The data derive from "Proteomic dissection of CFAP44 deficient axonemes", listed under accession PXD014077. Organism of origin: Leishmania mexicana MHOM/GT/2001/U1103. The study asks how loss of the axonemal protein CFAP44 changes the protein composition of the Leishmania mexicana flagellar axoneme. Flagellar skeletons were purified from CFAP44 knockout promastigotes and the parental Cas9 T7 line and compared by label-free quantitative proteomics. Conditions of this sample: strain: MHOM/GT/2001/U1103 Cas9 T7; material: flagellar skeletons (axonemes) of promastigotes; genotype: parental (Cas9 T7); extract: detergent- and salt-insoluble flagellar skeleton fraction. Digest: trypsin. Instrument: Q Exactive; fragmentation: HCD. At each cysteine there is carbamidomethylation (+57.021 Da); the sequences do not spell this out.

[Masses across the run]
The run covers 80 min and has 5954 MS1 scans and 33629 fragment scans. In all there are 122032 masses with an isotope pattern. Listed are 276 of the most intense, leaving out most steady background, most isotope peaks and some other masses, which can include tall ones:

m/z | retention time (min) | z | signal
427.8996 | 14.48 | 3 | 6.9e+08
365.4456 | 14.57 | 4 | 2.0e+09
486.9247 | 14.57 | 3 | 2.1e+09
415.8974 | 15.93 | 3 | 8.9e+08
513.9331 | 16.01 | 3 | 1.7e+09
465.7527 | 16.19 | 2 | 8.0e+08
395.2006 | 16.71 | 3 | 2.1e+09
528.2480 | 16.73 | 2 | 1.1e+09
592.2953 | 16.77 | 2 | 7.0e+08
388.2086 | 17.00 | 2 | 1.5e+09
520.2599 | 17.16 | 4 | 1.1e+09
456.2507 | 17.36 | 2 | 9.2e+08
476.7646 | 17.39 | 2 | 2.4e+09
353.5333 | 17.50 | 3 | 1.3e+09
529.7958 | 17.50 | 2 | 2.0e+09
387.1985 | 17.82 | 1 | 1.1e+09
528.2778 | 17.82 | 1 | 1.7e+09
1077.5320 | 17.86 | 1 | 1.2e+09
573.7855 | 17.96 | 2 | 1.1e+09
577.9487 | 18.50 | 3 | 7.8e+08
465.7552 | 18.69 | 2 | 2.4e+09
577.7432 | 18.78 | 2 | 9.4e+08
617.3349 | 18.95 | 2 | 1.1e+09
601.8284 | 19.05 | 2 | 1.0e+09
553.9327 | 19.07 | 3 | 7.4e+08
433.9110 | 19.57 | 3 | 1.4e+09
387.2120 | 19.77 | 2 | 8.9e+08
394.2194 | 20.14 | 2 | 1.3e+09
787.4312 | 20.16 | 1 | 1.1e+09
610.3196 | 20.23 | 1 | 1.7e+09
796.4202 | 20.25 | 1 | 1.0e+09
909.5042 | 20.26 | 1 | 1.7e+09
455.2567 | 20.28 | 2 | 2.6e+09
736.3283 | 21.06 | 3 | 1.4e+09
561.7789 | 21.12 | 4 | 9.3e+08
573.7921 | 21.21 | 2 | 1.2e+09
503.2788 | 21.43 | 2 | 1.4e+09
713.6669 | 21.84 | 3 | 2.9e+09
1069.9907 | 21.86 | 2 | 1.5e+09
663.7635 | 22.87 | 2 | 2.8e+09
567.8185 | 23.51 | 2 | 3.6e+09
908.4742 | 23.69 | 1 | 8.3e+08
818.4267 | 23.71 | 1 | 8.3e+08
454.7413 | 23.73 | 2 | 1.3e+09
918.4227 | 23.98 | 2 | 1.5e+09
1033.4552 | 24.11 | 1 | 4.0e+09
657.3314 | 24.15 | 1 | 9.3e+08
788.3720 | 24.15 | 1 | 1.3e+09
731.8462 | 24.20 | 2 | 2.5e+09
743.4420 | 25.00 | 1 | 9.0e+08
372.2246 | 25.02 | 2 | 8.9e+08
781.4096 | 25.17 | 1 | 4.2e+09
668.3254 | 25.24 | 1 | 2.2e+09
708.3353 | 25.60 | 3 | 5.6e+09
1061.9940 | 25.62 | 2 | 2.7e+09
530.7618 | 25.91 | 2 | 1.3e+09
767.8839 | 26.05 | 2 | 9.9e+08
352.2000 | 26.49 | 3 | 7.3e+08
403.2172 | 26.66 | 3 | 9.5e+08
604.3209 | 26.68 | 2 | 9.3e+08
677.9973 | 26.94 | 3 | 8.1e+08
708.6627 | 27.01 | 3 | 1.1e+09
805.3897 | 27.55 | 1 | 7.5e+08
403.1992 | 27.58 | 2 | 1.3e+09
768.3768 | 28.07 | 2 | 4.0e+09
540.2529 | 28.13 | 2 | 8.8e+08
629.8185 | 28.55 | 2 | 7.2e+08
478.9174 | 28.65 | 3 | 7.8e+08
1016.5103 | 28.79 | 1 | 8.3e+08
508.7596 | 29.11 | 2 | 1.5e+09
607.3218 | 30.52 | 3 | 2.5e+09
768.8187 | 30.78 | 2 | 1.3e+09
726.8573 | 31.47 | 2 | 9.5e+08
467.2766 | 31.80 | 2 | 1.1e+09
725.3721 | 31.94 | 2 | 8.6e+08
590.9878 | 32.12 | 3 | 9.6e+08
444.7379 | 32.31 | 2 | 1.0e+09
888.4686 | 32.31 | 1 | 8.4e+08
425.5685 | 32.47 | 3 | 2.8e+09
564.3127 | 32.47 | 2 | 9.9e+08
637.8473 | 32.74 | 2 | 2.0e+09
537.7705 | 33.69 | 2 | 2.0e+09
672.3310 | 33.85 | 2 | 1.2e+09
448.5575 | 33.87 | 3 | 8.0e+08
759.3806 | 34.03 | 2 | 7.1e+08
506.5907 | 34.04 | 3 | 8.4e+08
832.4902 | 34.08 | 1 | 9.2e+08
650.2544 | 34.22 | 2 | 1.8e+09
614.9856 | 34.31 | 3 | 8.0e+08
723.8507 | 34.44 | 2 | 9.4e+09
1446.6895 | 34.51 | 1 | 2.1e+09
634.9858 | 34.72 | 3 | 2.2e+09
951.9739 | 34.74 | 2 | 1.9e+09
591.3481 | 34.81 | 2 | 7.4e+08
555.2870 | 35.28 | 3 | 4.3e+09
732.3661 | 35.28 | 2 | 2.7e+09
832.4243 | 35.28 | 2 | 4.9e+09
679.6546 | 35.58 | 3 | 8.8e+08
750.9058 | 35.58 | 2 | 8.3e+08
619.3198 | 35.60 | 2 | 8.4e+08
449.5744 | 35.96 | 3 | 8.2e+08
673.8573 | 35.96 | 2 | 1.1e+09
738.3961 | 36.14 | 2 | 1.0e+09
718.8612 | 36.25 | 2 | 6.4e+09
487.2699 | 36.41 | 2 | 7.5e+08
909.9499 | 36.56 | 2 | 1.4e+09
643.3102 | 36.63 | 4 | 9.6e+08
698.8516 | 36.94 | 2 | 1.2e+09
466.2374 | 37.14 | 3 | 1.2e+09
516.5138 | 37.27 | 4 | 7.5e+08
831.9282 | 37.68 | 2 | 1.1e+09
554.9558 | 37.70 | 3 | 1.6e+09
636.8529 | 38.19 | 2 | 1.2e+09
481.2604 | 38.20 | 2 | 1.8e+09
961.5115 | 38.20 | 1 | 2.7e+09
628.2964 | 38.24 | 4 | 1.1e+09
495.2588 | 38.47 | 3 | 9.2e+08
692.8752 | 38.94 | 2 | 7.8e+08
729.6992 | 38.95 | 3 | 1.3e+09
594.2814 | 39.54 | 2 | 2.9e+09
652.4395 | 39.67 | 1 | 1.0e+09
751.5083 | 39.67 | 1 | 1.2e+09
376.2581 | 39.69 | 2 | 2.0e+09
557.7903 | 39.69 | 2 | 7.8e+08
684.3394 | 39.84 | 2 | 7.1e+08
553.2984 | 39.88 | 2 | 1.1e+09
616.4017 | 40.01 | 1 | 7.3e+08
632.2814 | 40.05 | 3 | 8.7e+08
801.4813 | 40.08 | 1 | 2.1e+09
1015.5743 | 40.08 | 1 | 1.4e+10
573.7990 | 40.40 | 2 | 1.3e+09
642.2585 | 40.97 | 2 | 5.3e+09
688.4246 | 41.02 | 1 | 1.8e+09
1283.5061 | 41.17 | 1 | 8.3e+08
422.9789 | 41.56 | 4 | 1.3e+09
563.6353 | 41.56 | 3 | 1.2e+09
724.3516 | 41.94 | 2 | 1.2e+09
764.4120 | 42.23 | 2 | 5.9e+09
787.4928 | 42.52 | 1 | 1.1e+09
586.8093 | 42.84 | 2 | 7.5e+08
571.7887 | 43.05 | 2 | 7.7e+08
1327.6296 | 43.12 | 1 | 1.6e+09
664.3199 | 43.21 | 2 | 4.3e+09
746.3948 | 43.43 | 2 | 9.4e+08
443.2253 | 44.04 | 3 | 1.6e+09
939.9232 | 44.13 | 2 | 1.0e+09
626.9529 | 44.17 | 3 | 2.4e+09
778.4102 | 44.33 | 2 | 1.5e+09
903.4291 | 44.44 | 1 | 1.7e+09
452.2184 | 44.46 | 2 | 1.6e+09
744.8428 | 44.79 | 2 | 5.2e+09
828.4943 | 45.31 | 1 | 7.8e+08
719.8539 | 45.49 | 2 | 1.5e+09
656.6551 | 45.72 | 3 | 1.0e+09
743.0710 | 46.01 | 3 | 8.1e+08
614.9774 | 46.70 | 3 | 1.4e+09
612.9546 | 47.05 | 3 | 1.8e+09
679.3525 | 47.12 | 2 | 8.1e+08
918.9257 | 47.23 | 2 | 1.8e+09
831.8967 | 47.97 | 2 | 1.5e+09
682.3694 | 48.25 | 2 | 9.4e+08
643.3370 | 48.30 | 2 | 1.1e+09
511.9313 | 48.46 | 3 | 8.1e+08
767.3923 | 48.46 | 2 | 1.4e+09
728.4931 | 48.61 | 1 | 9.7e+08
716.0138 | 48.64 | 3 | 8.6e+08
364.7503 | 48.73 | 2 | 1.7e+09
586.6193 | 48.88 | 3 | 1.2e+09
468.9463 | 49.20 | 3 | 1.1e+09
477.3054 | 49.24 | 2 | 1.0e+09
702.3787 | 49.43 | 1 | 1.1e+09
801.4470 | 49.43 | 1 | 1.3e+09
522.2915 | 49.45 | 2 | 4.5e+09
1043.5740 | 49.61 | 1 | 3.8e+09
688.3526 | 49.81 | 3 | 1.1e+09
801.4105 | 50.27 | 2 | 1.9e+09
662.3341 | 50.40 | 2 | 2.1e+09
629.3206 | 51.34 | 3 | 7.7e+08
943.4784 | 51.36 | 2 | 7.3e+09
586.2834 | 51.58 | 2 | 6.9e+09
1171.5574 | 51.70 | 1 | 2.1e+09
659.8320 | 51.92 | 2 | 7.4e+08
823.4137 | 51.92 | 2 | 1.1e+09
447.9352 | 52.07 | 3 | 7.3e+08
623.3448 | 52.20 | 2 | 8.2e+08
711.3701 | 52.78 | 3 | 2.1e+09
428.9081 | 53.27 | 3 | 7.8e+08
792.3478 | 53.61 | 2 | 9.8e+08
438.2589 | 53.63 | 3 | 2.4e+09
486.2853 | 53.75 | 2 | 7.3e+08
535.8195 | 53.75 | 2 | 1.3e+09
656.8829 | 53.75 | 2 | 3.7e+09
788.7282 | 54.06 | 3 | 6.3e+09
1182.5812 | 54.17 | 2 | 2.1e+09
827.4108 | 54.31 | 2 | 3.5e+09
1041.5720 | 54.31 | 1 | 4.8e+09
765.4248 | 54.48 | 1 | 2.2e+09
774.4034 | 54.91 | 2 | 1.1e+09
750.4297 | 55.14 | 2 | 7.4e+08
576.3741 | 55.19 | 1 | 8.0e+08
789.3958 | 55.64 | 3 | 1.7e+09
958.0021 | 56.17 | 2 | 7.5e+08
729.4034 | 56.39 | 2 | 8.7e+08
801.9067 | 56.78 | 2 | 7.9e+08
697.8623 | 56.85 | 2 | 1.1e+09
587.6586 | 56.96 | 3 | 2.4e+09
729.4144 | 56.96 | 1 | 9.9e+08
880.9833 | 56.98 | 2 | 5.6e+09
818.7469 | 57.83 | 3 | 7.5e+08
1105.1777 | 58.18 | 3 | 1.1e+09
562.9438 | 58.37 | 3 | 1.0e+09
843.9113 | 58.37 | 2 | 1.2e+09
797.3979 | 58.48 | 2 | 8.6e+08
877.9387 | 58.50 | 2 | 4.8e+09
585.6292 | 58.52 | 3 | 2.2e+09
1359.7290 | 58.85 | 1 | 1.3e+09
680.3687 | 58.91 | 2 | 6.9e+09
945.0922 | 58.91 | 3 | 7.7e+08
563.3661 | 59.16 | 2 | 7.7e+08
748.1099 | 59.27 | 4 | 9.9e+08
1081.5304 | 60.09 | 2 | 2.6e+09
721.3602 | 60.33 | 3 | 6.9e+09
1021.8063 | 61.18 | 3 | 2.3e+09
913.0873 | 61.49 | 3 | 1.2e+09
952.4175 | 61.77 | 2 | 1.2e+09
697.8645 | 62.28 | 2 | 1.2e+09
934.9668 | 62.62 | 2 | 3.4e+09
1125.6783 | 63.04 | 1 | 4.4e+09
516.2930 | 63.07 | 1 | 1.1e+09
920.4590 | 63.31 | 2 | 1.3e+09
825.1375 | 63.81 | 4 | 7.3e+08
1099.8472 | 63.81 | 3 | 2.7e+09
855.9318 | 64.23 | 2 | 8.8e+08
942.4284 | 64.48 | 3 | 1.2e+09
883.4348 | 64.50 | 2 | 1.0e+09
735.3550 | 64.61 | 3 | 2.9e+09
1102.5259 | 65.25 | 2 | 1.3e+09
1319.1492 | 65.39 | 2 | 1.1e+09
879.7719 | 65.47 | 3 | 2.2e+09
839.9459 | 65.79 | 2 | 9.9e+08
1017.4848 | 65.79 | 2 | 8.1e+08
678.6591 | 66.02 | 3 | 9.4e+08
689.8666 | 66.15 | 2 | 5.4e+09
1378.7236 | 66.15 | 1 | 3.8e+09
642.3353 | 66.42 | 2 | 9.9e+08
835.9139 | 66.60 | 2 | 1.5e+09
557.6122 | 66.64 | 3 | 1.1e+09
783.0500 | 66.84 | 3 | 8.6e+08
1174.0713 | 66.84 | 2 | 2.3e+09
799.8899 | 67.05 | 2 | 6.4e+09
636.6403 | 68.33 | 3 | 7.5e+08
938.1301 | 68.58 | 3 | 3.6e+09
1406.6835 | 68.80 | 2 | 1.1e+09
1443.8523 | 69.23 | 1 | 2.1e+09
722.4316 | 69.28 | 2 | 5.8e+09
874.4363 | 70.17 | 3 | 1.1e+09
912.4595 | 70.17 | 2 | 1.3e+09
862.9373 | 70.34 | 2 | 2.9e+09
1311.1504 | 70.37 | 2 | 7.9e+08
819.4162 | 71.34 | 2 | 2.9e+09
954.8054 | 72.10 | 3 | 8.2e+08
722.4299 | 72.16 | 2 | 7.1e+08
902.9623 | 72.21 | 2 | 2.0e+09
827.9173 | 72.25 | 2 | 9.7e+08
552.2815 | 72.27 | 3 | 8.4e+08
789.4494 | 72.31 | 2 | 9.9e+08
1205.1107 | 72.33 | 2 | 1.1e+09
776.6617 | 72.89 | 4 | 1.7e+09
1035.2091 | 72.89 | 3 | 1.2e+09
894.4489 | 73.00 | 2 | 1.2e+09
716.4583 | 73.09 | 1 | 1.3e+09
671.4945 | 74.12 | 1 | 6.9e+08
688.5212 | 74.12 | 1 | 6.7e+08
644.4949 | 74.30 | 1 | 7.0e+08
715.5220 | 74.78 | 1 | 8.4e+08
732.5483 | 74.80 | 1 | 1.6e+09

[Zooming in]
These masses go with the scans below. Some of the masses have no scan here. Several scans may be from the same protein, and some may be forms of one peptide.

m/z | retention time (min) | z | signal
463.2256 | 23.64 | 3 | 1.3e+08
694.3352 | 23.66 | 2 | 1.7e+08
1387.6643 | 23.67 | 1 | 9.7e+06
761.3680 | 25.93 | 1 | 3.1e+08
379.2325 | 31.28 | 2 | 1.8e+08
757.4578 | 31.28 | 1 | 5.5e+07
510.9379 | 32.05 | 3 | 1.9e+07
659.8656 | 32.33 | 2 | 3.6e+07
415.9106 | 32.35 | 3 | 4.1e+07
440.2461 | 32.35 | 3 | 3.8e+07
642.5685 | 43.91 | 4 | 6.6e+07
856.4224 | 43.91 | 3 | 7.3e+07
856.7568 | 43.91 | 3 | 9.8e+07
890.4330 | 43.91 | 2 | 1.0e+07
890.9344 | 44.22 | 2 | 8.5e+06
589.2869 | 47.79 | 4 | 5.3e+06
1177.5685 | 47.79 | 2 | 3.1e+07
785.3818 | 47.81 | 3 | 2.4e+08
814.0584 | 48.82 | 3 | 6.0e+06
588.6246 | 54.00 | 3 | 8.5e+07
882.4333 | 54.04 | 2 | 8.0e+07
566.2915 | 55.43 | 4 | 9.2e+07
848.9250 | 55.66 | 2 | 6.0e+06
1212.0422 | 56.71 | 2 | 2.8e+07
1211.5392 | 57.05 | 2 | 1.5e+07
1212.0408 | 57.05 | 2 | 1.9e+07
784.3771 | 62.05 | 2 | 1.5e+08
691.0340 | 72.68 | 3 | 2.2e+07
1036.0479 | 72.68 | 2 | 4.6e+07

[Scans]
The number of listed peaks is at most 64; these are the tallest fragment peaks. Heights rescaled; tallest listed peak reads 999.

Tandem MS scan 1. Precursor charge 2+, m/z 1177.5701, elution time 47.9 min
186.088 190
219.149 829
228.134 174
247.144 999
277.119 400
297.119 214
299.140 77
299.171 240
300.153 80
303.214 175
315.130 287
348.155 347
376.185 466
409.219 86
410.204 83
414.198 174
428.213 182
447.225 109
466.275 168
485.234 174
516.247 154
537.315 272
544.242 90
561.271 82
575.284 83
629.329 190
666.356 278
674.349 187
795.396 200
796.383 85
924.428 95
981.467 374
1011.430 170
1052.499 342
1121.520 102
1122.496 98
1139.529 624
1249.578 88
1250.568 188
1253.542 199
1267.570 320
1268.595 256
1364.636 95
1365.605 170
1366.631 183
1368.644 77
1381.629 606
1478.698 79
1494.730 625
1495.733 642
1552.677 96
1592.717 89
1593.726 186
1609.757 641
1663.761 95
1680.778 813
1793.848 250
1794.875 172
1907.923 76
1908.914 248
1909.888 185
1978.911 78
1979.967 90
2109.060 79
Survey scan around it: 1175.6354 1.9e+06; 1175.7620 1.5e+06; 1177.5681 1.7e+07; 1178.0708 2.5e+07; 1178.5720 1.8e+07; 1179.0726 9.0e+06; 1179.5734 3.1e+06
Peak assignments: y2 303.214, y3 466.275, y4 537.315, y5 666.356, y6 795.396, y7 924.428, y8 981.467, y9 1052.499, y10 1139.529, y11 1267.570, y12 1381.629, y13 1494.730, y14 1609.757, y15 1680.778, y16 1793.848, y17 1907.923, y18 1978.911, b2 247.144, b3 376.185, b4 447.225, b5 561.271, b6 674.349, y10-H2O 1121.520, y10-NH3 1122.496, y11-H2O 1249.578, y11-NH3 1250.568, y14-NH3 1592.717, y14-H2O++ 796.383, y15-NH3 1663.761, b5-NH3 544.242, a2 219.149, int. AN 186.088, int. NL 228.134, int. FE 277.119, int. EAN-H2O 297.119, int. ANL 299.171, int. LAD 300.153, int. EAN 315.130, int. FEA 348.155, int. NLAD 414.198, int. EANL 428.213, y13 M+1 1495.733
Match: VFEANLADLNQSAGEEEAYRK - secure

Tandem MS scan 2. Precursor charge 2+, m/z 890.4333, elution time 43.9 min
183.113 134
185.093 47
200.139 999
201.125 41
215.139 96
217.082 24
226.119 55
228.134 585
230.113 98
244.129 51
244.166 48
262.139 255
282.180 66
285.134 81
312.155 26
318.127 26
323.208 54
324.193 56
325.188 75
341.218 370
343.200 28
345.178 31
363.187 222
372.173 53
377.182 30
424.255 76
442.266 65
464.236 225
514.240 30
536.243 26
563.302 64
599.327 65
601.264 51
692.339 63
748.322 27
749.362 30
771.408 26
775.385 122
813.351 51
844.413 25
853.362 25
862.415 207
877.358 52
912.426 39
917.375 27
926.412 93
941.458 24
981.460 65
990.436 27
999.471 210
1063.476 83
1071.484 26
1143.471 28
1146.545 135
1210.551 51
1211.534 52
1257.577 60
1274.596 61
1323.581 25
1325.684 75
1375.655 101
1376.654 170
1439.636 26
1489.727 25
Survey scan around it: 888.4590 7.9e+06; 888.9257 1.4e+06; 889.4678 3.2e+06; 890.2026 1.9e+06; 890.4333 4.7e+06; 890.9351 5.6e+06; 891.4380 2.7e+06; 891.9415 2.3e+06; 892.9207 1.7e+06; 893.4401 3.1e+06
Peak assignments: y2 262.139, y3 363.187, y4 464.236, y5 563.302, y6 692.339, y8 926.412, y9 1063.476, y12 1439.636, b2 228.134, b3 341.218, b4 442.266, y2-H2O 244.129, y3-H2O 345.178, y7-CH4SO 775.385, y8-CH4SO 862.415, y9-CH4SO 999.471, y10-CH4SO 1146.545, y11-CH4SO 1274.596, y12-CH4SO 1375.655, b3-H2O 323.208, b3-NH3 324.193, b4-H2O 424.255, b9-NH3 1071.484, a2 200.139, int. VT-H2O 183.113, int. VT 201.125, int. LT 215.139, int. TD 217.082, int. TQ 230.113, int. FH 285.134, int. TTD 318.127, int. TQF 377.182, int. TQFH 514.240
Match: NLLTQFHSM(ox)EVTTDK - secure

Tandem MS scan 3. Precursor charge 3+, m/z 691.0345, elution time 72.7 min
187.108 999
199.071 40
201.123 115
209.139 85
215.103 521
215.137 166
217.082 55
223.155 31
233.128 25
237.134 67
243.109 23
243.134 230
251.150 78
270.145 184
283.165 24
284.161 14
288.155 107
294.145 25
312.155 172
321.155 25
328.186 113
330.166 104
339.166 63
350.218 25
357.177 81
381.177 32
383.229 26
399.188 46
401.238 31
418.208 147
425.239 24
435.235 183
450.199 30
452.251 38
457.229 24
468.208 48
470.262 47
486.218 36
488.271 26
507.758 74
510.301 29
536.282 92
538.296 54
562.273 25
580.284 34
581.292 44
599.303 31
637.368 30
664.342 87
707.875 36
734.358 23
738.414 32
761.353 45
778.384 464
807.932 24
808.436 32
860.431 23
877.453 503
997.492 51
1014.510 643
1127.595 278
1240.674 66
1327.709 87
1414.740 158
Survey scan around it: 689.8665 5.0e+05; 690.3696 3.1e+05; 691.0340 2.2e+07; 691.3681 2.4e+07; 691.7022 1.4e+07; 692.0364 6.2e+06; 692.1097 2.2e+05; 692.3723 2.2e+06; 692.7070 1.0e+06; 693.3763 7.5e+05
Peak assignments: y3 435.235, y4 536.282, y5 664.342, y6 778.384, y7 877.453, y8 1014.510, y8++ 507.758, y9 1127.595, y10 1240.674, y11 1327.709, y12 1414.740, y12++ 707.875, y14++ 807.932, b2 215.103, b3 328.186, b4 457.229, y2-NH3 321.155, y3-NH3 418.208, y6-NH3 761.353, y7-NH3 860.431, y8-NH3 997.492, a2 187.108, int. ES-H2O 199.071, int. SI 201.123, int. HV-CO 209.139, int. LE-CO 215.137, int. ES 217.082, int. LH-CO 223.155, int. HV 237.134, int. NQ 243.109, int. LE 243.134, int. LH 251.150, int. SIS-H2O 270.145, int. SIS 288.155, int. LES-H2O 312.155, int. LES 330.166, int. LHV 350.218, int. ISSL 401.238, y14++ M+1 808.436
Match: DVLESISSLLHVNQTPYR - secure

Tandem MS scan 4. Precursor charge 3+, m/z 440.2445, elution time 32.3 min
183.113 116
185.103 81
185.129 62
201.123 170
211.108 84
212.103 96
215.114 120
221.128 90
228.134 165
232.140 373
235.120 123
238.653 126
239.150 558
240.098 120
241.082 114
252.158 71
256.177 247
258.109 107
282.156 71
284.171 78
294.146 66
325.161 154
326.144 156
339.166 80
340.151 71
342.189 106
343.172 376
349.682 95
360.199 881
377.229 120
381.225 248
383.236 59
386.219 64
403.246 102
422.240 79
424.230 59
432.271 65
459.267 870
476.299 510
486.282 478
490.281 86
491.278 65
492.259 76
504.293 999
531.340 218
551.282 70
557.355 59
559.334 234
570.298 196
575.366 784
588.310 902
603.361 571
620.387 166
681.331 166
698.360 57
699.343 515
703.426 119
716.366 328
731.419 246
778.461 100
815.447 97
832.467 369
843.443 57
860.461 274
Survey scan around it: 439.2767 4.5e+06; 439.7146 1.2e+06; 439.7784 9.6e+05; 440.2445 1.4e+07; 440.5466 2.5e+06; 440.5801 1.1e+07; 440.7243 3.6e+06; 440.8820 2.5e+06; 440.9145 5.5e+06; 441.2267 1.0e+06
Peak assignments: y2 232.140, y3 360.199, y4 459.267, y5 588.310, y6 716.366, b2 256.177, b3 403.246, b4 504.293, b5 603.361, b6 731.419, b7 860.461, y2-NH3 215.114, y3-H2O 342.189, y3-NH3 343.172, y5-H2O 570.298, y6-H2O 698.360, y6-NH3 699.343, y6-H2O++ 349.682, b2-NH3 239.150, b3-NH3 386.219, b4-H2O 486.282, b7-NH3 843.443, a4 476.299, a5 575.366, a6 703.426, a7 832.467, int. TV-H2O 183.113, int. TV 201.123, int. VQ 228.134, int. QE-H2O 240.098, int. QE 258.109
Match: VRFTVQEVQGR - secure

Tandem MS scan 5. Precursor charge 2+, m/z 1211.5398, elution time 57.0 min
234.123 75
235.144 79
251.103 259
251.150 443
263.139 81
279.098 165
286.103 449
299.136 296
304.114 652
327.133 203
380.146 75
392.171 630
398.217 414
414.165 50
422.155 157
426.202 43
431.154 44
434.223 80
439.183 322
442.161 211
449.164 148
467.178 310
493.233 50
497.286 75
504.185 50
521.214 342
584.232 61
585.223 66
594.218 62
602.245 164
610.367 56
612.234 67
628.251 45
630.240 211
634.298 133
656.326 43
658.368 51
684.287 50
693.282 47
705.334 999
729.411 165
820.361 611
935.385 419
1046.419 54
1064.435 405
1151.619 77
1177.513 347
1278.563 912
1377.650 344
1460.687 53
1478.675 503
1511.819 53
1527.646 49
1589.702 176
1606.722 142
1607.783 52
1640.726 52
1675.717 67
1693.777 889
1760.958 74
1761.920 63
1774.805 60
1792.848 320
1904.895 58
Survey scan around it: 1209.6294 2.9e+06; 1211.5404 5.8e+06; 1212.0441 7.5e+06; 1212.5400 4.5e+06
Peak assignments: y3 392.171, y4 521.214, y5 634.298, y6 705.334, y7 820.361, y8 935.385, y9 1064.435, y10 1177.513, y11 1278.563, y13 1478.675, y14 1606.722, y15 1693.777, y16 1792.848, b3 304.114, b4 467.178, b5 630.240, y4-NH3 504.185, y9-H2O 1046.419, y14-NH3 1589.702, b3-H2O 286.103, b4-H2O 449.164, b5-H2O 612.234, a4 439.183, a5 602.245, int. YV-CO 235.144, int. DY-CO 251.103, int. YV 263.139, int. DY 279.098, int. YY 327.133, int. TDY 380.146, int. YYV 426.202, int. DYY 442.161
Match: STDYYVSQTVTLEDDAIEGCR - secure

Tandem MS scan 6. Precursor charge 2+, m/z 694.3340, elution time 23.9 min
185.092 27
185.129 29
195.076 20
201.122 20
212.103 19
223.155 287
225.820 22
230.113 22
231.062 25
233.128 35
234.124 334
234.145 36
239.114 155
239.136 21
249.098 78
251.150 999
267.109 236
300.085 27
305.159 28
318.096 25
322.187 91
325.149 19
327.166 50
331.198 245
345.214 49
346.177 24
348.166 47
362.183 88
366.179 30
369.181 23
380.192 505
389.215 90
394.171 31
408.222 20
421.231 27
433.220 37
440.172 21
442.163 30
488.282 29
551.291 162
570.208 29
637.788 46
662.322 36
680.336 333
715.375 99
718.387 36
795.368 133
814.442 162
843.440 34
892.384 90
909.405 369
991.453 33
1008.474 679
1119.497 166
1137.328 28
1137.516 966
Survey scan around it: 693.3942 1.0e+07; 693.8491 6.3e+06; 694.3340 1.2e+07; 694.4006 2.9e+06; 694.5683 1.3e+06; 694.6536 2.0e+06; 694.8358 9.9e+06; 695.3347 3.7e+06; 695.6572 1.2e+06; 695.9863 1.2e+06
Peak assignments: y2 322.187, y4 551.291, y5 680.336, y6 795.368, y7 909.405, y8 1008.474, y9 1137.516, y10++ 637.788, b2 251.150, b3 380.192, y2-NH3 305.159, y3-NH3 433.220, y5-H2O 662.322, y7-NH3 892.384, y8-NH3 991.453, y9-H2O 1119.497, b3-H2O 362.183, a2 223.155, int. TQ-H2O 212.103, int. TQ 230.113, int. HE-CO 239.114, int. HE-H2O 249.098, int. HE 267.109, int. HEV-H2O 348.166, int. HEV 366.179
Match: LHEVNDETQFR - secure

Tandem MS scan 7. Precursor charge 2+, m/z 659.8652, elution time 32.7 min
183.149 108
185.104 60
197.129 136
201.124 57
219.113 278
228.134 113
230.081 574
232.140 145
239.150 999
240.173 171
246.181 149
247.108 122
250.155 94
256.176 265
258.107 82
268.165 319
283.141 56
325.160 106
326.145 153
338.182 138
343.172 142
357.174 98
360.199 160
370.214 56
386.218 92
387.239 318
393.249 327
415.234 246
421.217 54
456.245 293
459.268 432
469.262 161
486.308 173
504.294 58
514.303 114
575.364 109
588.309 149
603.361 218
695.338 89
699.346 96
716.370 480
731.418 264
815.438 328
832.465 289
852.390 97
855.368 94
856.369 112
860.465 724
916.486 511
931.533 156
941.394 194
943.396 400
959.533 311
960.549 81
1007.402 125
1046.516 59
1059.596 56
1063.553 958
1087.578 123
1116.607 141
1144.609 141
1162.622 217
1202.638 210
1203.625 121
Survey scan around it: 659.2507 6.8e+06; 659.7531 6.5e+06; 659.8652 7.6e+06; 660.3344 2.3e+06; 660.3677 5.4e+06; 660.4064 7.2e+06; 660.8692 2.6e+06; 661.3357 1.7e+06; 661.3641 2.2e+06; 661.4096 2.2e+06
The same neutral mass as scan 4, in a different charge state and at about the same time. Shared peaks include scan 4's b5, b6, b7, y2, y3, y4, y5 and y6.
Peak assignments: y2 232.140, y3 360.199, y4 459.268, y5 588.309, y6 716.370, y7 815.438, y8 916.486, y9 1063.553, b2 256.176, b4 504.294, b5 603.361, b6 731.418, b7 860.465, b8 959.533, b9 1087.578, b10 1144.609, y3-NH3 343.172, y6-NH3 699.346, y9-NH3 1046.516, y10-NH3 1202.638, b2-NH3 239.150, b3-NH3 386.218, a5 575.364, a7 832.465, a8 931.533, a9 1059.596, int. TV 201.124, int. VQ 228.134, int. QE 258.107, int. VQE 357.174, int. VQEV 456.245
Match: VRFTVQEVQGR - secure

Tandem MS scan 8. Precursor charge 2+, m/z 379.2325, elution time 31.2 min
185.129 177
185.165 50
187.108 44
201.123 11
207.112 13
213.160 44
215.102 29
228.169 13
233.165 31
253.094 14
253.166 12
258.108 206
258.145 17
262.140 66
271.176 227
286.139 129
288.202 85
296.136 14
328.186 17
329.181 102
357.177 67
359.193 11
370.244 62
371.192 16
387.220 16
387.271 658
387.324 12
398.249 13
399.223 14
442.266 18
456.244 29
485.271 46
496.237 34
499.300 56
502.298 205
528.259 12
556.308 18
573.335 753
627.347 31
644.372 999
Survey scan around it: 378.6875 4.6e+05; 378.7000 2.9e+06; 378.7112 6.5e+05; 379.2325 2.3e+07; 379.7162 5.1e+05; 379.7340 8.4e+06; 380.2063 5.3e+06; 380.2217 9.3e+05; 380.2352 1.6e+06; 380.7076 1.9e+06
Peak assignments: y2 288.202, y3 387.271, y4 502.298, y5 573.335, y6 644.372, b2 185.129, b4 371.192, y2-NH3 271.176, y3-NH3 370.244, y4-NH3 485.271, y5-NH3 556.308, y6-NH3 627.347, a3 228.169, int. VL-CO 185.165, int. DV-CO 187.108, int. VL 213.160, int. DV 215.102, int. AAD 258.108, int. ADV 286.139, int. DVL 328.186, int. AADV 357.177, int. ADVL 399.223
Match: IAADVLR - secure

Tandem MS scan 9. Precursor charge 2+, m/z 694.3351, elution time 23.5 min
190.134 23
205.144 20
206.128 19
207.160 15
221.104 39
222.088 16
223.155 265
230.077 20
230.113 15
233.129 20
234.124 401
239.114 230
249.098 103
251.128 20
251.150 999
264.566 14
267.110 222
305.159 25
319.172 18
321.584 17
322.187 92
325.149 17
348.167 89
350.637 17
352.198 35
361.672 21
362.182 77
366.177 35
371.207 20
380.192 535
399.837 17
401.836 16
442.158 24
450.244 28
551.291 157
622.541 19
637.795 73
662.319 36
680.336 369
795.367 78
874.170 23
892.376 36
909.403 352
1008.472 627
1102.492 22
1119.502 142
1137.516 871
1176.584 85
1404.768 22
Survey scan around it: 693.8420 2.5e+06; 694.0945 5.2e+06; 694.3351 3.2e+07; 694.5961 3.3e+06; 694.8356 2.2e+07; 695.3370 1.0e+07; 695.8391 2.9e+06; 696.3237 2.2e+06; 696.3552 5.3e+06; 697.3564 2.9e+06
Same precursor as scan 6 and at about the same time. Shared peaks include scan 6's y2, y4, y5, y6, y7, y8, y9 and y10++.
Peak assignments: y2 322.187, y3 450.244, y4 551.291, y5 680.336, y6 795.367, y7 909.403, y8 1008.472, y9 1137.516, y10++ 637.795, b2 251.150, b3 380.192, y2-NH3 305.159, y5-H2O 662.319, y7-NH3 892.376, y9-H2O 1119.502, b3-H2O 362.182, a2 223.155, a3 352.198, int. ND 230.077, int. TQ 230.113, int. HE-CO 239.114, int. HE-H2O 249.098, int. HE 267.110, int. HEV-H2O 348.167, int. HEV 366.177
Match: LHEVNDETQFR - secure

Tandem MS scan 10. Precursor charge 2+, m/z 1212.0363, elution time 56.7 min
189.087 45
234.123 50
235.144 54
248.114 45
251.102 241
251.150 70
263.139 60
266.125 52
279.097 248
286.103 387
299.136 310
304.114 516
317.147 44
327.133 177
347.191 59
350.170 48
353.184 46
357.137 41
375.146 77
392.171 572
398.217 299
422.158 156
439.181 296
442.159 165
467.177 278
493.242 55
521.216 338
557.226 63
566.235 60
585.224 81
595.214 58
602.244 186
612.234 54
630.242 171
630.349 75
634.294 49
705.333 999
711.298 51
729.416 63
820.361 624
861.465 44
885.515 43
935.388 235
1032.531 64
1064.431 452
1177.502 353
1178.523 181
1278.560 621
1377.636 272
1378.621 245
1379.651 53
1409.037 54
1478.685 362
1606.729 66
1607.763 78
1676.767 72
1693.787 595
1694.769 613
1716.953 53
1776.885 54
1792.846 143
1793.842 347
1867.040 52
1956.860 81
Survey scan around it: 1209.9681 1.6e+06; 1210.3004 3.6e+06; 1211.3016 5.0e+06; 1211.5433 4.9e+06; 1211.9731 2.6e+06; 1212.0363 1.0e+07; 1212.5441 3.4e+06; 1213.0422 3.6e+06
Peak assignments: y3 392.171, y4 521.216, y5 634.294, y6 705.333, y7 820.361, y8 935.388, y9 1064.431, y10 1177.502, y11 1278.560, y12 1377.636, y13 1478.685, y14 1606.729, y15 1693.787, y16 1792.846, b2 189.087, b3 304.114, b4 467.177, b5 630.242, y3-NH3 375.146, y15-NH3 1676.767, b3-H2O 286.103, b5-H2O 612.234, b6-H2O 711.298, a4 439.181, a5 602.244, int. YV-CO 235.144, int. DY-CO 251.102, int. YV 263.139, int. DY 279.097, int. YY-CO 299.136, int. SQT 317.147, int. YY 327.133, int. YVS 350.170, int. DYY 442.159, y16 M+1 1793.842
Match: STDYYVSQTVTLEDDAIEGCR picked at isotope +1 - probable

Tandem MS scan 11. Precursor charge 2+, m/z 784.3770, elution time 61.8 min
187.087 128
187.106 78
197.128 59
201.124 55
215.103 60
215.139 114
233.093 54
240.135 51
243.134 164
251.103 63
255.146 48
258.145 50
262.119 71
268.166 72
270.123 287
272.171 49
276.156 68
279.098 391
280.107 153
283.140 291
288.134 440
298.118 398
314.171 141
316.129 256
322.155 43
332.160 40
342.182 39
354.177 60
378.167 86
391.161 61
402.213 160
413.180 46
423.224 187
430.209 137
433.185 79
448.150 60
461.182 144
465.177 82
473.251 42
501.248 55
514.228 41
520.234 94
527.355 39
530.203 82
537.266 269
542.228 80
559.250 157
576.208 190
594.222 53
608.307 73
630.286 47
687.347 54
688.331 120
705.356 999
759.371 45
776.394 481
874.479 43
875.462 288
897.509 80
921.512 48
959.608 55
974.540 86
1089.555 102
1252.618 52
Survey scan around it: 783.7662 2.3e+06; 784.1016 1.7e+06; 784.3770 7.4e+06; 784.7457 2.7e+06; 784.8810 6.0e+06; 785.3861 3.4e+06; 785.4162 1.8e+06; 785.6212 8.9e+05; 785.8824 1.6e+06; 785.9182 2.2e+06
Peak assignments: y2 276.156, y3 423.224, y4 537.266, y5 608.307, y6 705.356, y7 776.394, y8 875.462, y10 1089.555, y11 1252.618, b2 316.129, b4 594.222, y2-H2O 258.145, y6-H2O 687.347, y6-NH3 688.331, y7-NH3 759.371, b2-H2O 298.118, b3-H2O 461.182, b4-H2O 576.208, a2 288.134, int. DV-CO 187.106, int. DV 215.103, int. APA 240.135, int. YD-CO 251.103, int. NF 262.119, int. VAP 268.166, int. YD 279.098, int. PAN 283.140, int. DVV 314.171, int. APAN 354.177, int. YDV 378.167, int. NFE 391.161, int. PANF 430.209, int. WYD 465.177, int. PANFE 559.250
Match: EWYDVVAPANFEK - secure

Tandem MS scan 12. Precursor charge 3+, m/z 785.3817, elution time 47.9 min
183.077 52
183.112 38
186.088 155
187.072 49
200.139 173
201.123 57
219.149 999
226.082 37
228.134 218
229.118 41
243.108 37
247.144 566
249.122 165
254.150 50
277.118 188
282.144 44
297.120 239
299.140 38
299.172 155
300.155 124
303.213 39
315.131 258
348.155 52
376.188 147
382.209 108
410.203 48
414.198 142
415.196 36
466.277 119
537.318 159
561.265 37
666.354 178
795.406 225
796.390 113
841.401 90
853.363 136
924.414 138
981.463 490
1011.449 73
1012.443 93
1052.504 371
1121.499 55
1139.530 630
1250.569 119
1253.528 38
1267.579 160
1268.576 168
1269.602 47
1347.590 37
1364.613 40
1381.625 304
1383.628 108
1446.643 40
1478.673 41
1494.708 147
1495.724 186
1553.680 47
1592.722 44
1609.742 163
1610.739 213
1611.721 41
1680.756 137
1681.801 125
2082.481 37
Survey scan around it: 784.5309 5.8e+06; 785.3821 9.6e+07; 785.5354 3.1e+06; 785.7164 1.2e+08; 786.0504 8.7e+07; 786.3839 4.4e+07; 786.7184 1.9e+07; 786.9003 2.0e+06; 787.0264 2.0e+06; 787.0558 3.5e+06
The same neutral mass as scan 1, in a different charge state and at about the same time. The peaks in common include scan 1's y8, y9, y10, y11, y12, y13, y14 and y15.
Peak assignments: y2 303.213, y3 466.277, y4 537.318, y5 666.354, y6 795.406, y8 981.463, y9 1052.504, y10 1139.530, y11 1267.579, y12 1381.625, y13 1494.708, y14 1609.742, y15 1680.756, b2 247.144, b3 376.188, b5 561.265, y11-NH3 1250.569, y12-NH3 1364.613, y14-NH3 1592.722, a2 219.149, int. AN 186.088, int. AD 187.072, int. NL-CO 200.139, int. DL-CO 201.123, int. NL 228.134, int. DL 229.118, int. NQ 243.108, int. FE-CO 249.122, int. FE 277.118, int. EAN-H2O 297.120, int. ANL 299.172, int. LAD 300.155, int. EAN 315.131, int. FEA 348.155, int. NLAD 414.198, y11 M+1 1268.576, y13 M+1 1495.724, y14 M+1 1610.739
Match: VFEANLADLNQSAGEEEAYRK - secure

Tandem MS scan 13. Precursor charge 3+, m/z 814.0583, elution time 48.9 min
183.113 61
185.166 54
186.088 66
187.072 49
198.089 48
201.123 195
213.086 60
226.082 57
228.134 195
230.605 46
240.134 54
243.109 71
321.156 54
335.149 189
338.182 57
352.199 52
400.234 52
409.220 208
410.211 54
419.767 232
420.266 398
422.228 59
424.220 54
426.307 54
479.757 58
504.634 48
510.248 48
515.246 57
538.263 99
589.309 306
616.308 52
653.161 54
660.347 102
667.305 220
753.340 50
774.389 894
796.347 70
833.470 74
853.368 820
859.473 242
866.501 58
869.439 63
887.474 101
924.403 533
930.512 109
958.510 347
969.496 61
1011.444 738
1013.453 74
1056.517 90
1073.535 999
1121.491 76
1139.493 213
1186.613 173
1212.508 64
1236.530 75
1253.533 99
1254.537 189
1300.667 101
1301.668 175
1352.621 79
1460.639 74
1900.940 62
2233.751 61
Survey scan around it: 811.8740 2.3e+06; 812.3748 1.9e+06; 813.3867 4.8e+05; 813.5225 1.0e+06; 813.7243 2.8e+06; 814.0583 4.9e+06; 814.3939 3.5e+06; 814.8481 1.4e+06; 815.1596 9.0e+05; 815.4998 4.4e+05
Peak assignments: y2 338.182, y3 409.220, y4 538.263, y5 667.305, y6 796.347, y7 853.368, y8 924.403, y9 1011.444, y10 1139.493, y11 1253.533, b5 589.309, b6 660.347, b7 774.389, b8 887.474, b9 958.510, b9++ 479.757, b10 1073.535, b11 1186.613, b12 1300.667, y2-NH3 321.156, y10-H2O 1121.491, b10-NH3 1056.517, a8 859.473, a9 930.512, int. AN 186.088, int. AD 187.072, int. NL 228.134, int. NQ 243.109, y11 M+1 1254.537, b12 M+1 1301.668
Match: GRVFEANLADLNQSAGEEEAYR picked at isotope +1 - secure

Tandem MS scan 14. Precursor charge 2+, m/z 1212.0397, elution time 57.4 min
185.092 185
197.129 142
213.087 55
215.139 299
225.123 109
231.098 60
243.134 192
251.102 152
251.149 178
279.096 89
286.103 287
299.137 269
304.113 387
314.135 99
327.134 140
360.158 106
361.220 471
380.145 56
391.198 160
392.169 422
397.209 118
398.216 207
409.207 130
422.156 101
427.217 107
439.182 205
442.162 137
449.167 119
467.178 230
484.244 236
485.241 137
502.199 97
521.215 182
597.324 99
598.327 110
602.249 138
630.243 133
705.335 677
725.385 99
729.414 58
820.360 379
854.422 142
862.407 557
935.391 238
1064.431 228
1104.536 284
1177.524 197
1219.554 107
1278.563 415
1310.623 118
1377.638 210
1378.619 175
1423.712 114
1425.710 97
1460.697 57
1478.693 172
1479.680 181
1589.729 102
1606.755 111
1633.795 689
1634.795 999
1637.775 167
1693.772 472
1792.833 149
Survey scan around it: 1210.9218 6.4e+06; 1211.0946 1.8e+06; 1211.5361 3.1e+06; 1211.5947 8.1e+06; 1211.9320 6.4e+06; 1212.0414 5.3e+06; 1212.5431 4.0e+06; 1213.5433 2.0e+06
Peak assignments: y3 392.169, y4 521.215, y6 705.335, y7 820.360, y8 935.391, y9 1064.431, y10 1177.524, y11 1278.563, y12 1377.638, y13 1478.693, y14 1606.755, y15 1693.772, y16 1792.833, b3 304.113, b4 467.178, b5 630.243, y14-NH3 1589.729, b3-H2O 286.103, b4-H2O 449.167, a4 439.182, a5 602.249, int. TDY 380.145, int. DYY 442.162
Match: STDYYVSQTVTLEDDAIEGCR picked at isotope +1 - secure

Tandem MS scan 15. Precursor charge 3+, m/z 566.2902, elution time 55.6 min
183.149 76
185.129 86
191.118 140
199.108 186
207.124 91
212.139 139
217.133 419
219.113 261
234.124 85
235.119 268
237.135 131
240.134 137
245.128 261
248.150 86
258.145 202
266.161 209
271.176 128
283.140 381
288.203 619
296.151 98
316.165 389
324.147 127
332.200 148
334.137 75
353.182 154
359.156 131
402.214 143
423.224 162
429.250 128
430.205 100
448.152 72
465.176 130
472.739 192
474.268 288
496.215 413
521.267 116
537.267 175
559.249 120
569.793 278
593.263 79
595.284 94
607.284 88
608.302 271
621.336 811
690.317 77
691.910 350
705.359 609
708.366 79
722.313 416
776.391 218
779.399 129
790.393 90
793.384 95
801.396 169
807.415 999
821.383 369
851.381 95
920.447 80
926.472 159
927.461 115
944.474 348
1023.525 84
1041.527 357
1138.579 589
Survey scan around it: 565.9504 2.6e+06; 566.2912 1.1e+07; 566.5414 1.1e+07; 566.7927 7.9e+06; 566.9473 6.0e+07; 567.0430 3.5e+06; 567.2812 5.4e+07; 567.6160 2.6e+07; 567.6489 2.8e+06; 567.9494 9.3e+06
Peak assignments: y3 423.224, y4 537.267, y5 608.302, y6 705.359, y6++ 353.182, y7 776.391, b2 258.145, b4 607.284, b5 722.313, b6 821.383, b7 920.447, b2-H2O 240.134, a6 793.384, int. PAN 283.140, int. PANF 430.205, int. WYD 465.176, int. PANFE 559.249
Match: KEWYDVVAPANFEK picked at isotope +1 - probable

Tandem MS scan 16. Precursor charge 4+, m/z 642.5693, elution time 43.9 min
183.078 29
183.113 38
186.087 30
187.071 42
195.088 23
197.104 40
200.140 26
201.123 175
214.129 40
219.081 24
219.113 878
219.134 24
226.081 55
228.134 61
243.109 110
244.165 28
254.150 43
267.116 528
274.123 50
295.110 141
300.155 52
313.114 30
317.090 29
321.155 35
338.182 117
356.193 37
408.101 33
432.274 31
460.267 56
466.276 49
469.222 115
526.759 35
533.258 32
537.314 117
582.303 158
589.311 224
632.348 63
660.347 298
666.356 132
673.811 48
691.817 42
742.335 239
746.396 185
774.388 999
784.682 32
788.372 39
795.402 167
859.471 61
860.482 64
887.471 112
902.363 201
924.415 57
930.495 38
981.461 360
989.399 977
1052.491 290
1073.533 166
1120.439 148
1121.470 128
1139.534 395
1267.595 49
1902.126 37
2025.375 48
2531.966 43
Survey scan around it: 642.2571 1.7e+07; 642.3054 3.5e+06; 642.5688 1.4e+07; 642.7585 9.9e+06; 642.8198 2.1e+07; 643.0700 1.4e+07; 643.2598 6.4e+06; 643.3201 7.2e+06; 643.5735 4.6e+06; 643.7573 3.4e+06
Compared with scan 1, this peptide measures about 213.12 Da heavier. Shared peaks include that scan's y3, y4, y5, y6, y8, y9, y10 and y11. Moved by the same mass: that scan's b2 to 460.267 (b4 here), b3 to 589.311 (b5 here), b4 to 660.347 (b6 here), b5 to 774.388 (b7 here), b6 to 887.471 (b8 here).
Peak assignments: y3 466.276, y4 537.314, y5 666.356, y6 795.402, y8 981.461, y9 1052.491, y9++ 526.759, y10 1139.534, y11 1267.595, b2 214.129, b4 460.267, b5 589.311, b6 660.347, b7 774.388, b8 887.471, b10 1073.533, b2-NH3 197.104, a4 432.274, a6 632.348, a7 746.396, int. LAD 300.155, int. LNQ 356.193
Match: GRVFEANLADLNQSAGEEEAYRK - secure
Probably mixed in: YMSCCLMYR, 2+, precursor 642.26. Ions: b2 295.110, y2 338.182, y3 469.222, y4 582.303, y5 742.335, y6 902.363, y7 989.399, y8 1120.439

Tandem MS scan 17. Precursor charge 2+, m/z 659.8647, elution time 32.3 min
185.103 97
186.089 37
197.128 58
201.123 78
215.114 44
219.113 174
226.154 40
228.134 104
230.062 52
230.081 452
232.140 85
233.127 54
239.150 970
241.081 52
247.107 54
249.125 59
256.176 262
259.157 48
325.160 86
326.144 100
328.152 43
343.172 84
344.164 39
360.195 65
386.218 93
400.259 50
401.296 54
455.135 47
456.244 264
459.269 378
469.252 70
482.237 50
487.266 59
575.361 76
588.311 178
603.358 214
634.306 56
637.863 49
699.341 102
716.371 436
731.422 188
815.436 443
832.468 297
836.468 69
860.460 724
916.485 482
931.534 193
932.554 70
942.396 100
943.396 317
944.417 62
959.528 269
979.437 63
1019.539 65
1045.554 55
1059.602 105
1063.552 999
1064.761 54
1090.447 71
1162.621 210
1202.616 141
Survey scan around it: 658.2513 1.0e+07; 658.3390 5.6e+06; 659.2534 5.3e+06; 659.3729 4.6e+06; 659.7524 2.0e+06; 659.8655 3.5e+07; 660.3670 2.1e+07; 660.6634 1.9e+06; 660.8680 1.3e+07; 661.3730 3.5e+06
Same precursor as scan 7 and at about the same time. The peaks in common include scan 7's y2, y3, y4, y5, y6, y7, y8 and y9.
Peak assignments: y2 232.140, y3 360.195, y4 459.269, y5 588.311, y6 716.371, y7 815.436, y8 916.485, y9 1063.552, b2 256.176, b5 603.358, b6 731.422, b7 860.460, b8 959.528, y2-NH3 215.114, y3-NH3 343.172, y6-NH3 699.341, y9-H2O 1045.554, y10-NH3 1202.616, b2-NH3 239.150, b3-NH3 386.218, b4-NH3 487.266, a7 832.468, a8 931.534, int. QG 186.089, int. TV 201.123, int. VQ 228.134, int. FT 249.125, int. VQEV 456.244
Match: VRFTVQEVQGR - secure

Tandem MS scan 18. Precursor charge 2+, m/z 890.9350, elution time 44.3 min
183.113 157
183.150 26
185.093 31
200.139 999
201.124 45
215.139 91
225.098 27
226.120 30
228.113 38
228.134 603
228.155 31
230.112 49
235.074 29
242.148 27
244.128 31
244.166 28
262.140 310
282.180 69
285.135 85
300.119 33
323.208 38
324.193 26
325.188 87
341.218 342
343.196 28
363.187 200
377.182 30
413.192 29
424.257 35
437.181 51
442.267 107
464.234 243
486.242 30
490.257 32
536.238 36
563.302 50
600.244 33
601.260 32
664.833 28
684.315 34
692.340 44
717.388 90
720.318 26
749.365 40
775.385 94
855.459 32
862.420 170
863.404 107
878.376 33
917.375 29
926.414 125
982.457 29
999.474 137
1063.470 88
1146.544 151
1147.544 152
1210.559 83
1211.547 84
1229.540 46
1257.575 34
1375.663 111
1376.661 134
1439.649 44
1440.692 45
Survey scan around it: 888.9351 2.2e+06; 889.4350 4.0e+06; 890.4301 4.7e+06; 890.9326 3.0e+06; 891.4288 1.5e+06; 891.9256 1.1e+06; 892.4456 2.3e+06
Peak assignments: y2 262.140, y3 363.187, y4 464.234, y5 563.302, y6 692.340, y8 926.414, y9 1063.470, y12 1439.649, b2 228.134, b3 341.218, b4 442.267, b6 717.388, y2-H2O 244.128, y7-CH4SO 775.385, y8-CH4SO 862.420, y9-CH4SO 999.474, y10-CH4SO 1146.544, b3-H2O 323.208, b3-NH3 324.193, b4-H2O 424.257, a2 200.139, int. VT-H2O 183.113, int. VT 201.124, int. LT 215.139, int. HS 225.098, int. TQ 230.112, int. SM(ox) 235.074, int. FH 285.135, int. LTQ-H2O 325.188, int. LTQ 343.196, int. TQF 377.182, int. QFH 413.192, y10-CH4SO M+1 1147.544
Match: NLLTQFHSM(ox)EVTTDK picked at isotope +1 - secure

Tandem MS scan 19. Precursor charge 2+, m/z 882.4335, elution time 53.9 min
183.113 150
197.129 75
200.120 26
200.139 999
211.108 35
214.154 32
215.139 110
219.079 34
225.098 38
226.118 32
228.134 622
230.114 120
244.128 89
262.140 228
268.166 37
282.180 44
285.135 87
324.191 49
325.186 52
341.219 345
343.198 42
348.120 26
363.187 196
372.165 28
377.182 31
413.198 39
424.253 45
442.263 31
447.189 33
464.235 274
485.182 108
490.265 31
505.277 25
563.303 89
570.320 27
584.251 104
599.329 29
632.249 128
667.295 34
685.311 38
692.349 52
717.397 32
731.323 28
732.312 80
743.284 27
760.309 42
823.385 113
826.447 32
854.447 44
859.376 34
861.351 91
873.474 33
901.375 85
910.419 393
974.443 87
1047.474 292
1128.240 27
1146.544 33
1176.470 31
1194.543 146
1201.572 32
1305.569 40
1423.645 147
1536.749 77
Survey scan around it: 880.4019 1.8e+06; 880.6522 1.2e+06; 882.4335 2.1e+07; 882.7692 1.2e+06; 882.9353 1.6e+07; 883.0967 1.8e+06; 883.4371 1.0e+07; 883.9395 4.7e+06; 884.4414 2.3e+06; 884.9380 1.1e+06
Compared with scan 2, this peptide measures about 16.00 Da lighter. The peaks in common include that scan's b2, b3, b4, y2, y3, y4, y5 and y6. Moved by the same mass: scan 2's y8 to 910.419, y9 to 1047.474, y12 to 1423.645.
Peak assignments: y2 262.140, y3 363.187, y4 464.235, y5 563.303, y6 692.349, y7 823.385, y8 910.419, y9 1047.474, y10 1194.543, y12 1423.645, y13 1536.749, b2 228.134, b3 341.219, b4 442.263, b5 570.320, b6 717.397, b7 854.447, b10 1201.572, y2-H2O 244.128, y11-NH3 1305.569, b2-NH3 211.108, b3-NH3 324.191, b4-H2O 424.253, a2 200.139, int. LT-H2O 197.129, int. LT 215.139, int. SM 219.079, int. HS 225.098, int. TQ 230.114, int. FH 285.135, int. LTQ-H2O 325.186, int. LTQ 343.198, int. SME 348.120, int. FHS 372.165, int. TQF 377.182, int. SMEV 447.189, int. HSME 485.182, int. LTQF 490.265
Match: NLLTQFHSMEVTTDK - secure

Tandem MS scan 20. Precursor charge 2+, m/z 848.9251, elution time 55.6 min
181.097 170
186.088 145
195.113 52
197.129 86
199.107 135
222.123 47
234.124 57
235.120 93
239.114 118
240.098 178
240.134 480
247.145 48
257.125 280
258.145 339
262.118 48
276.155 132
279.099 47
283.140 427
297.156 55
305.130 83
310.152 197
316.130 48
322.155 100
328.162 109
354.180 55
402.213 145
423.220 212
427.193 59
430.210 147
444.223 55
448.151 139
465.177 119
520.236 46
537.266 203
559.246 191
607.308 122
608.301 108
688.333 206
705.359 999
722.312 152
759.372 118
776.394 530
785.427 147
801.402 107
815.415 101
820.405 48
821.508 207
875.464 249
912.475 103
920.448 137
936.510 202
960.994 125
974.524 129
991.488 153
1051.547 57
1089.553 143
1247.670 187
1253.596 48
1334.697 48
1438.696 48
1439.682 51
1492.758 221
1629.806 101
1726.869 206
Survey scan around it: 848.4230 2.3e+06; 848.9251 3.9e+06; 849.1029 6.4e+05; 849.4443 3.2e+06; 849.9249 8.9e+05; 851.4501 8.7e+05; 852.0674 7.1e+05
Peak assignments: y2 276.155, y3 423.220, y4 537.266, y5 608.301, y6 705.359, y7 776.394, y8 875.464, y9 974.524, y10 1089.553, y12 1438.696, b2 258.145, b3 444.223, b5 722.312, b7 920.448, b8 991.488, y4-NH3 520.236, y6-NH3 688.333, y7-NH3 759.372, b2-H2O 240.134, b3-NH3 427.193, int. AN 186.088, int. NF-CO 234.124, int. NF 262.118, int. YD 279.099, int. PAN 283.140, int. EW 316.130, int. PANF 430.210, int. WYD 465.177, int. PANFE 559.246
Match: KEWYDVVAPANFEK picked at isotope +1 - secure

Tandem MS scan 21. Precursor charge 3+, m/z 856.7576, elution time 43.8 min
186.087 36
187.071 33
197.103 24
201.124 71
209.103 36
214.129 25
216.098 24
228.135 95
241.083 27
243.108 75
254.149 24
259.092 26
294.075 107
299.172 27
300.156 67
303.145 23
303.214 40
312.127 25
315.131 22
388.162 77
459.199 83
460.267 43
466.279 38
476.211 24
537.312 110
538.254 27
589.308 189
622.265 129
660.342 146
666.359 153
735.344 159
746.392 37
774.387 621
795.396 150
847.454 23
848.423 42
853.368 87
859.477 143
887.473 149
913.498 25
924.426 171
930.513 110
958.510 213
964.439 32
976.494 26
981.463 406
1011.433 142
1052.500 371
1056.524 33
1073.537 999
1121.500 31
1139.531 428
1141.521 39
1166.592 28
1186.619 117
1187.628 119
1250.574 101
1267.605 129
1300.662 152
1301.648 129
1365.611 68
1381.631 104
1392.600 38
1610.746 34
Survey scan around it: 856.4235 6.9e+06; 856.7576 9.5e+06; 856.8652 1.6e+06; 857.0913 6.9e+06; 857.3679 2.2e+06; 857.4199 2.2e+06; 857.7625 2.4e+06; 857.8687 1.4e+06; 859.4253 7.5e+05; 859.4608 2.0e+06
Peak assignments: y2 303.214, y3 466.279, y4 537.312, y5 666.359, y6 795.396, y8 981.463, y9 1052.500, y10 1139.531, y12 1381.631, b2 214.129, b4 460.267, b5 589.308, b6 660.342, b7 774.387, b8 887.473, b9 958.510, b10 1073.537, b11 1186.619, b12 1300.662, y8-NH3 964.439, y11-NH3 1250.574, b2-NH3 197.103, a7 746.392, a8 859.477, a9 930.513, int. AN 186.087, int. AD 187.071, int. QS 216.098, int. NL 228.135, int. EE-H2O 241.083, int. NQ 243.108, int. EE 259.092, int. ANL 299.172, int. LAD 300.156, int. EAN 315.131, b11 M+1 1187.628
Match: GRVFEANLADLNQSAGEEEAYRK picked at isotope +1 - secure

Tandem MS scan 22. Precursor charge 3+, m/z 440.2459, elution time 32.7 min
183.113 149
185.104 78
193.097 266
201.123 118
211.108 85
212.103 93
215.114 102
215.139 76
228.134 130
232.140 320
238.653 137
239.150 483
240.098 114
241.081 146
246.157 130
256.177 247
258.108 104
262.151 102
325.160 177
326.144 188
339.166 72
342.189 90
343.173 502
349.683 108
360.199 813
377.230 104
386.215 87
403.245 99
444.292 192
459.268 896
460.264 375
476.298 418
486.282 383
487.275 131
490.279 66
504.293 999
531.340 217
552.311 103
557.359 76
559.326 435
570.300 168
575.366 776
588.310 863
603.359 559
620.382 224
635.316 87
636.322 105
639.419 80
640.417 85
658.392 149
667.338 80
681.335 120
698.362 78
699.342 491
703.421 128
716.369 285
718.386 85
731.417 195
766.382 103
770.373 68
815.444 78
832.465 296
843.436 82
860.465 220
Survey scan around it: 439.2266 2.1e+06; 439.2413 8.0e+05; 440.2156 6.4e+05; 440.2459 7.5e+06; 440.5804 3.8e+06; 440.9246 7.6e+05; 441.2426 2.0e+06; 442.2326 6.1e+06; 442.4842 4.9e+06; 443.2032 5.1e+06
The same neutral mass as scan 7, in a different charge state and at about the same time. Shared peaks include that scan's b6, b7, y2, y3, y4, y5, y6 and y7.
Peak assignments: y2 232.140, y3 360.199, y4 459.268, y5 588.310, y6 716.369, y7 815.444, b2 256.177, b3 403.245, b4 504.293, b5 603.359, b6 731.417, b7 860.465, y2-NH3 215.114, y3-H2O 342.189, y3-NH3 343.173, y5-H2O 570.300, y6-H2O 698.362, y6-NH3 699.342, y6-H2O++ 349.683, b2-NH3 239.150, b3-NH3 386.215, b4-H2O 486.282, b7-NH3 843.436, a4 476.298, a5 575.366, a6 703.421, a7 832.465, int. TV-H2O 183.113, int. TV 201.123, int. VQ 228.134, int. QE-H2O 240.098, int. QE 258.108
Match: VRFTVQEVQGR - secure

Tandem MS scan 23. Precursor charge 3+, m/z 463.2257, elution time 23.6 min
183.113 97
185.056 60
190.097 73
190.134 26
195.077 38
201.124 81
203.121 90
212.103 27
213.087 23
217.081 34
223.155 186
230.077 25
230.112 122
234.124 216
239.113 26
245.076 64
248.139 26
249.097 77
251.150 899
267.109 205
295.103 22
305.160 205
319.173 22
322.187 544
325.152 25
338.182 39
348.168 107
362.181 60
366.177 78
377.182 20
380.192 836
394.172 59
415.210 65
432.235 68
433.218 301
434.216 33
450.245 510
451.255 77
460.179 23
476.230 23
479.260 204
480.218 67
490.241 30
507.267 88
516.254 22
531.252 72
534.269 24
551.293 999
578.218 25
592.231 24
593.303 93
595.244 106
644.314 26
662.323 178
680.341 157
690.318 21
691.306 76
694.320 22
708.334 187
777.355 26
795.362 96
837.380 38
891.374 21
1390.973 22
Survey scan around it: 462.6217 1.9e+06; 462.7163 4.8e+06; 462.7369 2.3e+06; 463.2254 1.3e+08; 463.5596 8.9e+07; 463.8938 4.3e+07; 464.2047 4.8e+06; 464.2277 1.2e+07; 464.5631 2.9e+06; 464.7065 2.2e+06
Same neutral mass as scan 9, at another charge and at about the same time. The peaks in common include that scan's b2, b3, y2, y3, y4, y5 and y6.
Peak assignments: y2 322.187, y3 450.245, y4 551.293, y5 680.341, y6 795.362, b2 251.150, b3 380.192, b4 479.260, b5 593.303, b6 708.334, b7 837.380, y2-NH3 305.160, y3-H2O 432.235, y3-NH3 433.218, y4-NH3 534.269, y5-H2O 662.323, y6-H2O 777.355, b3-H2O 362.181, b6-H2O 690.318, b6-NH3 691.306, a2 223.155, int. TQ-H2O 212.103, int. DE-CO 217.081, int. ND 230.077, int. TQ 230.112, int. HE-CO 239.113, int. DE 245.076, int. HE-H2O 249.097, int. HE 267.109, int. HEV-H2O 348.168, int. HEV 366.177, int. TQF 377.182, int. HEVN 480.218
Match: LHEVNDETQFR - secure

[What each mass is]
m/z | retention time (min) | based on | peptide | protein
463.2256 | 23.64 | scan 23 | LHEVNDETQFR | Paraflagellar rod component (E9ATK7)
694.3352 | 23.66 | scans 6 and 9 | LHEVNDETQFR | Paraflagellar rod component (E9ATK7)
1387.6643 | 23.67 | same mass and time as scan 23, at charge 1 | LHEVNDETQFR | Paraflagellar rod component (E9ATK7)
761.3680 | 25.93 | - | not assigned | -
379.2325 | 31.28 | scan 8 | IAADVLR | Small ribosomal subunit protein eS1 (E8NHI0)
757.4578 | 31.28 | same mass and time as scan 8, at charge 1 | IAADVLR | Small ribosomal subunit protein eS1 (E8NHI0)
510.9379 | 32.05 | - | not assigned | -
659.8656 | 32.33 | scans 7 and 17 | VRFTVQEVQGR | Small ribosomal subunit protein eS1 (E8NHI0)
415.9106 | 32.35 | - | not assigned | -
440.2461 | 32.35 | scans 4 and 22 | VRFTVQEVQGR | Small ribosomal subunit protein eS1 (E8NHI0)
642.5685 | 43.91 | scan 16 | GRVFEANLADLNQSAGEEEAYRK | Small ribosomal subunit protein eS1 (E8NHI0)
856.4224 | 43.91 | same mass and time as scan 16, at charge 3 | GRVFEANLADLNQSAGEEEAYRK | Small ribosomal subunit protein eS1 (E8NHI0)
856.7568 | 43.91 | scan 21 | GRVFEANLADLNQSAGEEEAYRK picked at isotope +1 | Small ribosomal subunit protein eS1 (E8NHI0)
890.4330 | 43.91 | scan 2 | NLLTQFHSM(ox)EVTTDK | Small ribosomal subunit protein eS1 (E8NHI0)
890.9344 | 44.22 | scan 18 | NLLTQFHSM(ox)EVTTDK picked at isotope +1 | Small ribosomal subunit protein eS1 (E8NHI0)
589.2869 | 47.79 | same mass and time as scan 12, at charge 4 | VFEANLADLNQSAGEEEAYRK | Small ribosomal subunit protein eS1 (E8NHI0)
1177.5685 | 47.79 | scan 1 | VFEANLADLNQSAGEEEAYRK | Small ribosomal subunit protein eS1 (E8NHI0)
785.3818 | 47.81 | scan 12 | VFEANLADLNQSAGEEEAYRK | Small ribosomal subunit protein eS1 (E8NHI0)
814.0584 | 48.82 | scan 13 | GRVFEANLADLNQSAGEEEAYR picked at isotope +1 | Small ribosomal subunit protein eS1 (E8NHI0)
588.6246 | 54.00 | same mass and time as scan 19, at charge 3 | NLLTQFHSMEVTTDK | Small ribosomal subunit protein eS1 (E8NHI0)
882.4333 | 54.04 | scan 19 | NLLTQFHSMEVTTDK | Small ribosomal subunit protein eS1 (E8NHI0)
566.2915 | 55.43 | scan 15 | KEWYDVVAPANFEK picked at isotope +1 | Small ribosomal subunit protein eS1 (E8NHI0)
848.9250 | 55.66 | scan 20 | KEWYDVVAPANFEK picked at isotope +1 | Small ribosomal subunit protein eS1 (E8NHI0)
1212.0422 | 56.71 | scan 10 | STDYYVSQTVTLEDDAIEGCR picked at isotope +1 | Paraflagellar rod component (E9ATK7)
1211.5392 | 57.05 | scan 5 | STDYYVSQTVTLEDDAIEGCR | Paraflagellar rod component (E9ATK7)
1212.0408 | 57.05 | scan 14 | STDYYVSQTVTLEDDAIEGCR picked at isotope +1 | Paraflagellar rod component (E9ATK7)
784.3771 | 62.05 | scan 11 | EWYDVVAPANFEK | Small ribosomal subunit protein eS1 (E8NHI0)
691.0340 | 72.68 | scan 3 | DVLESISSLLHVNQTPYR | Paraflagellar rod component (E9ATK7)
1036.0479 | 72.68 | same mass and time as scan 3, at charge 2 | DVLESISSLLHVNQTPYR | Paraflagellar rod component (E9ATK7)

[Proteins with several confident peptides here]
- Scans 1, 2, 4, 7, 8, 11, 12, 13, 15, 16, 17, 18, 19, 20, 21 and 22: 8 peptides of Small ribosomal subunit protein eS1 (LmxM_34_0400a_1, E8NHI0). These scans cover residues 28-41 and 57-112 of its 264 residues.
- Scans 3, 5, 6, 9, 10, 14 and 23: 3 peptides of Paraflagellar rod component (LMXM_36_4230, E9ATK7). These scans cover residues 1013-1030 and 1040-1071 of its 1079 residues.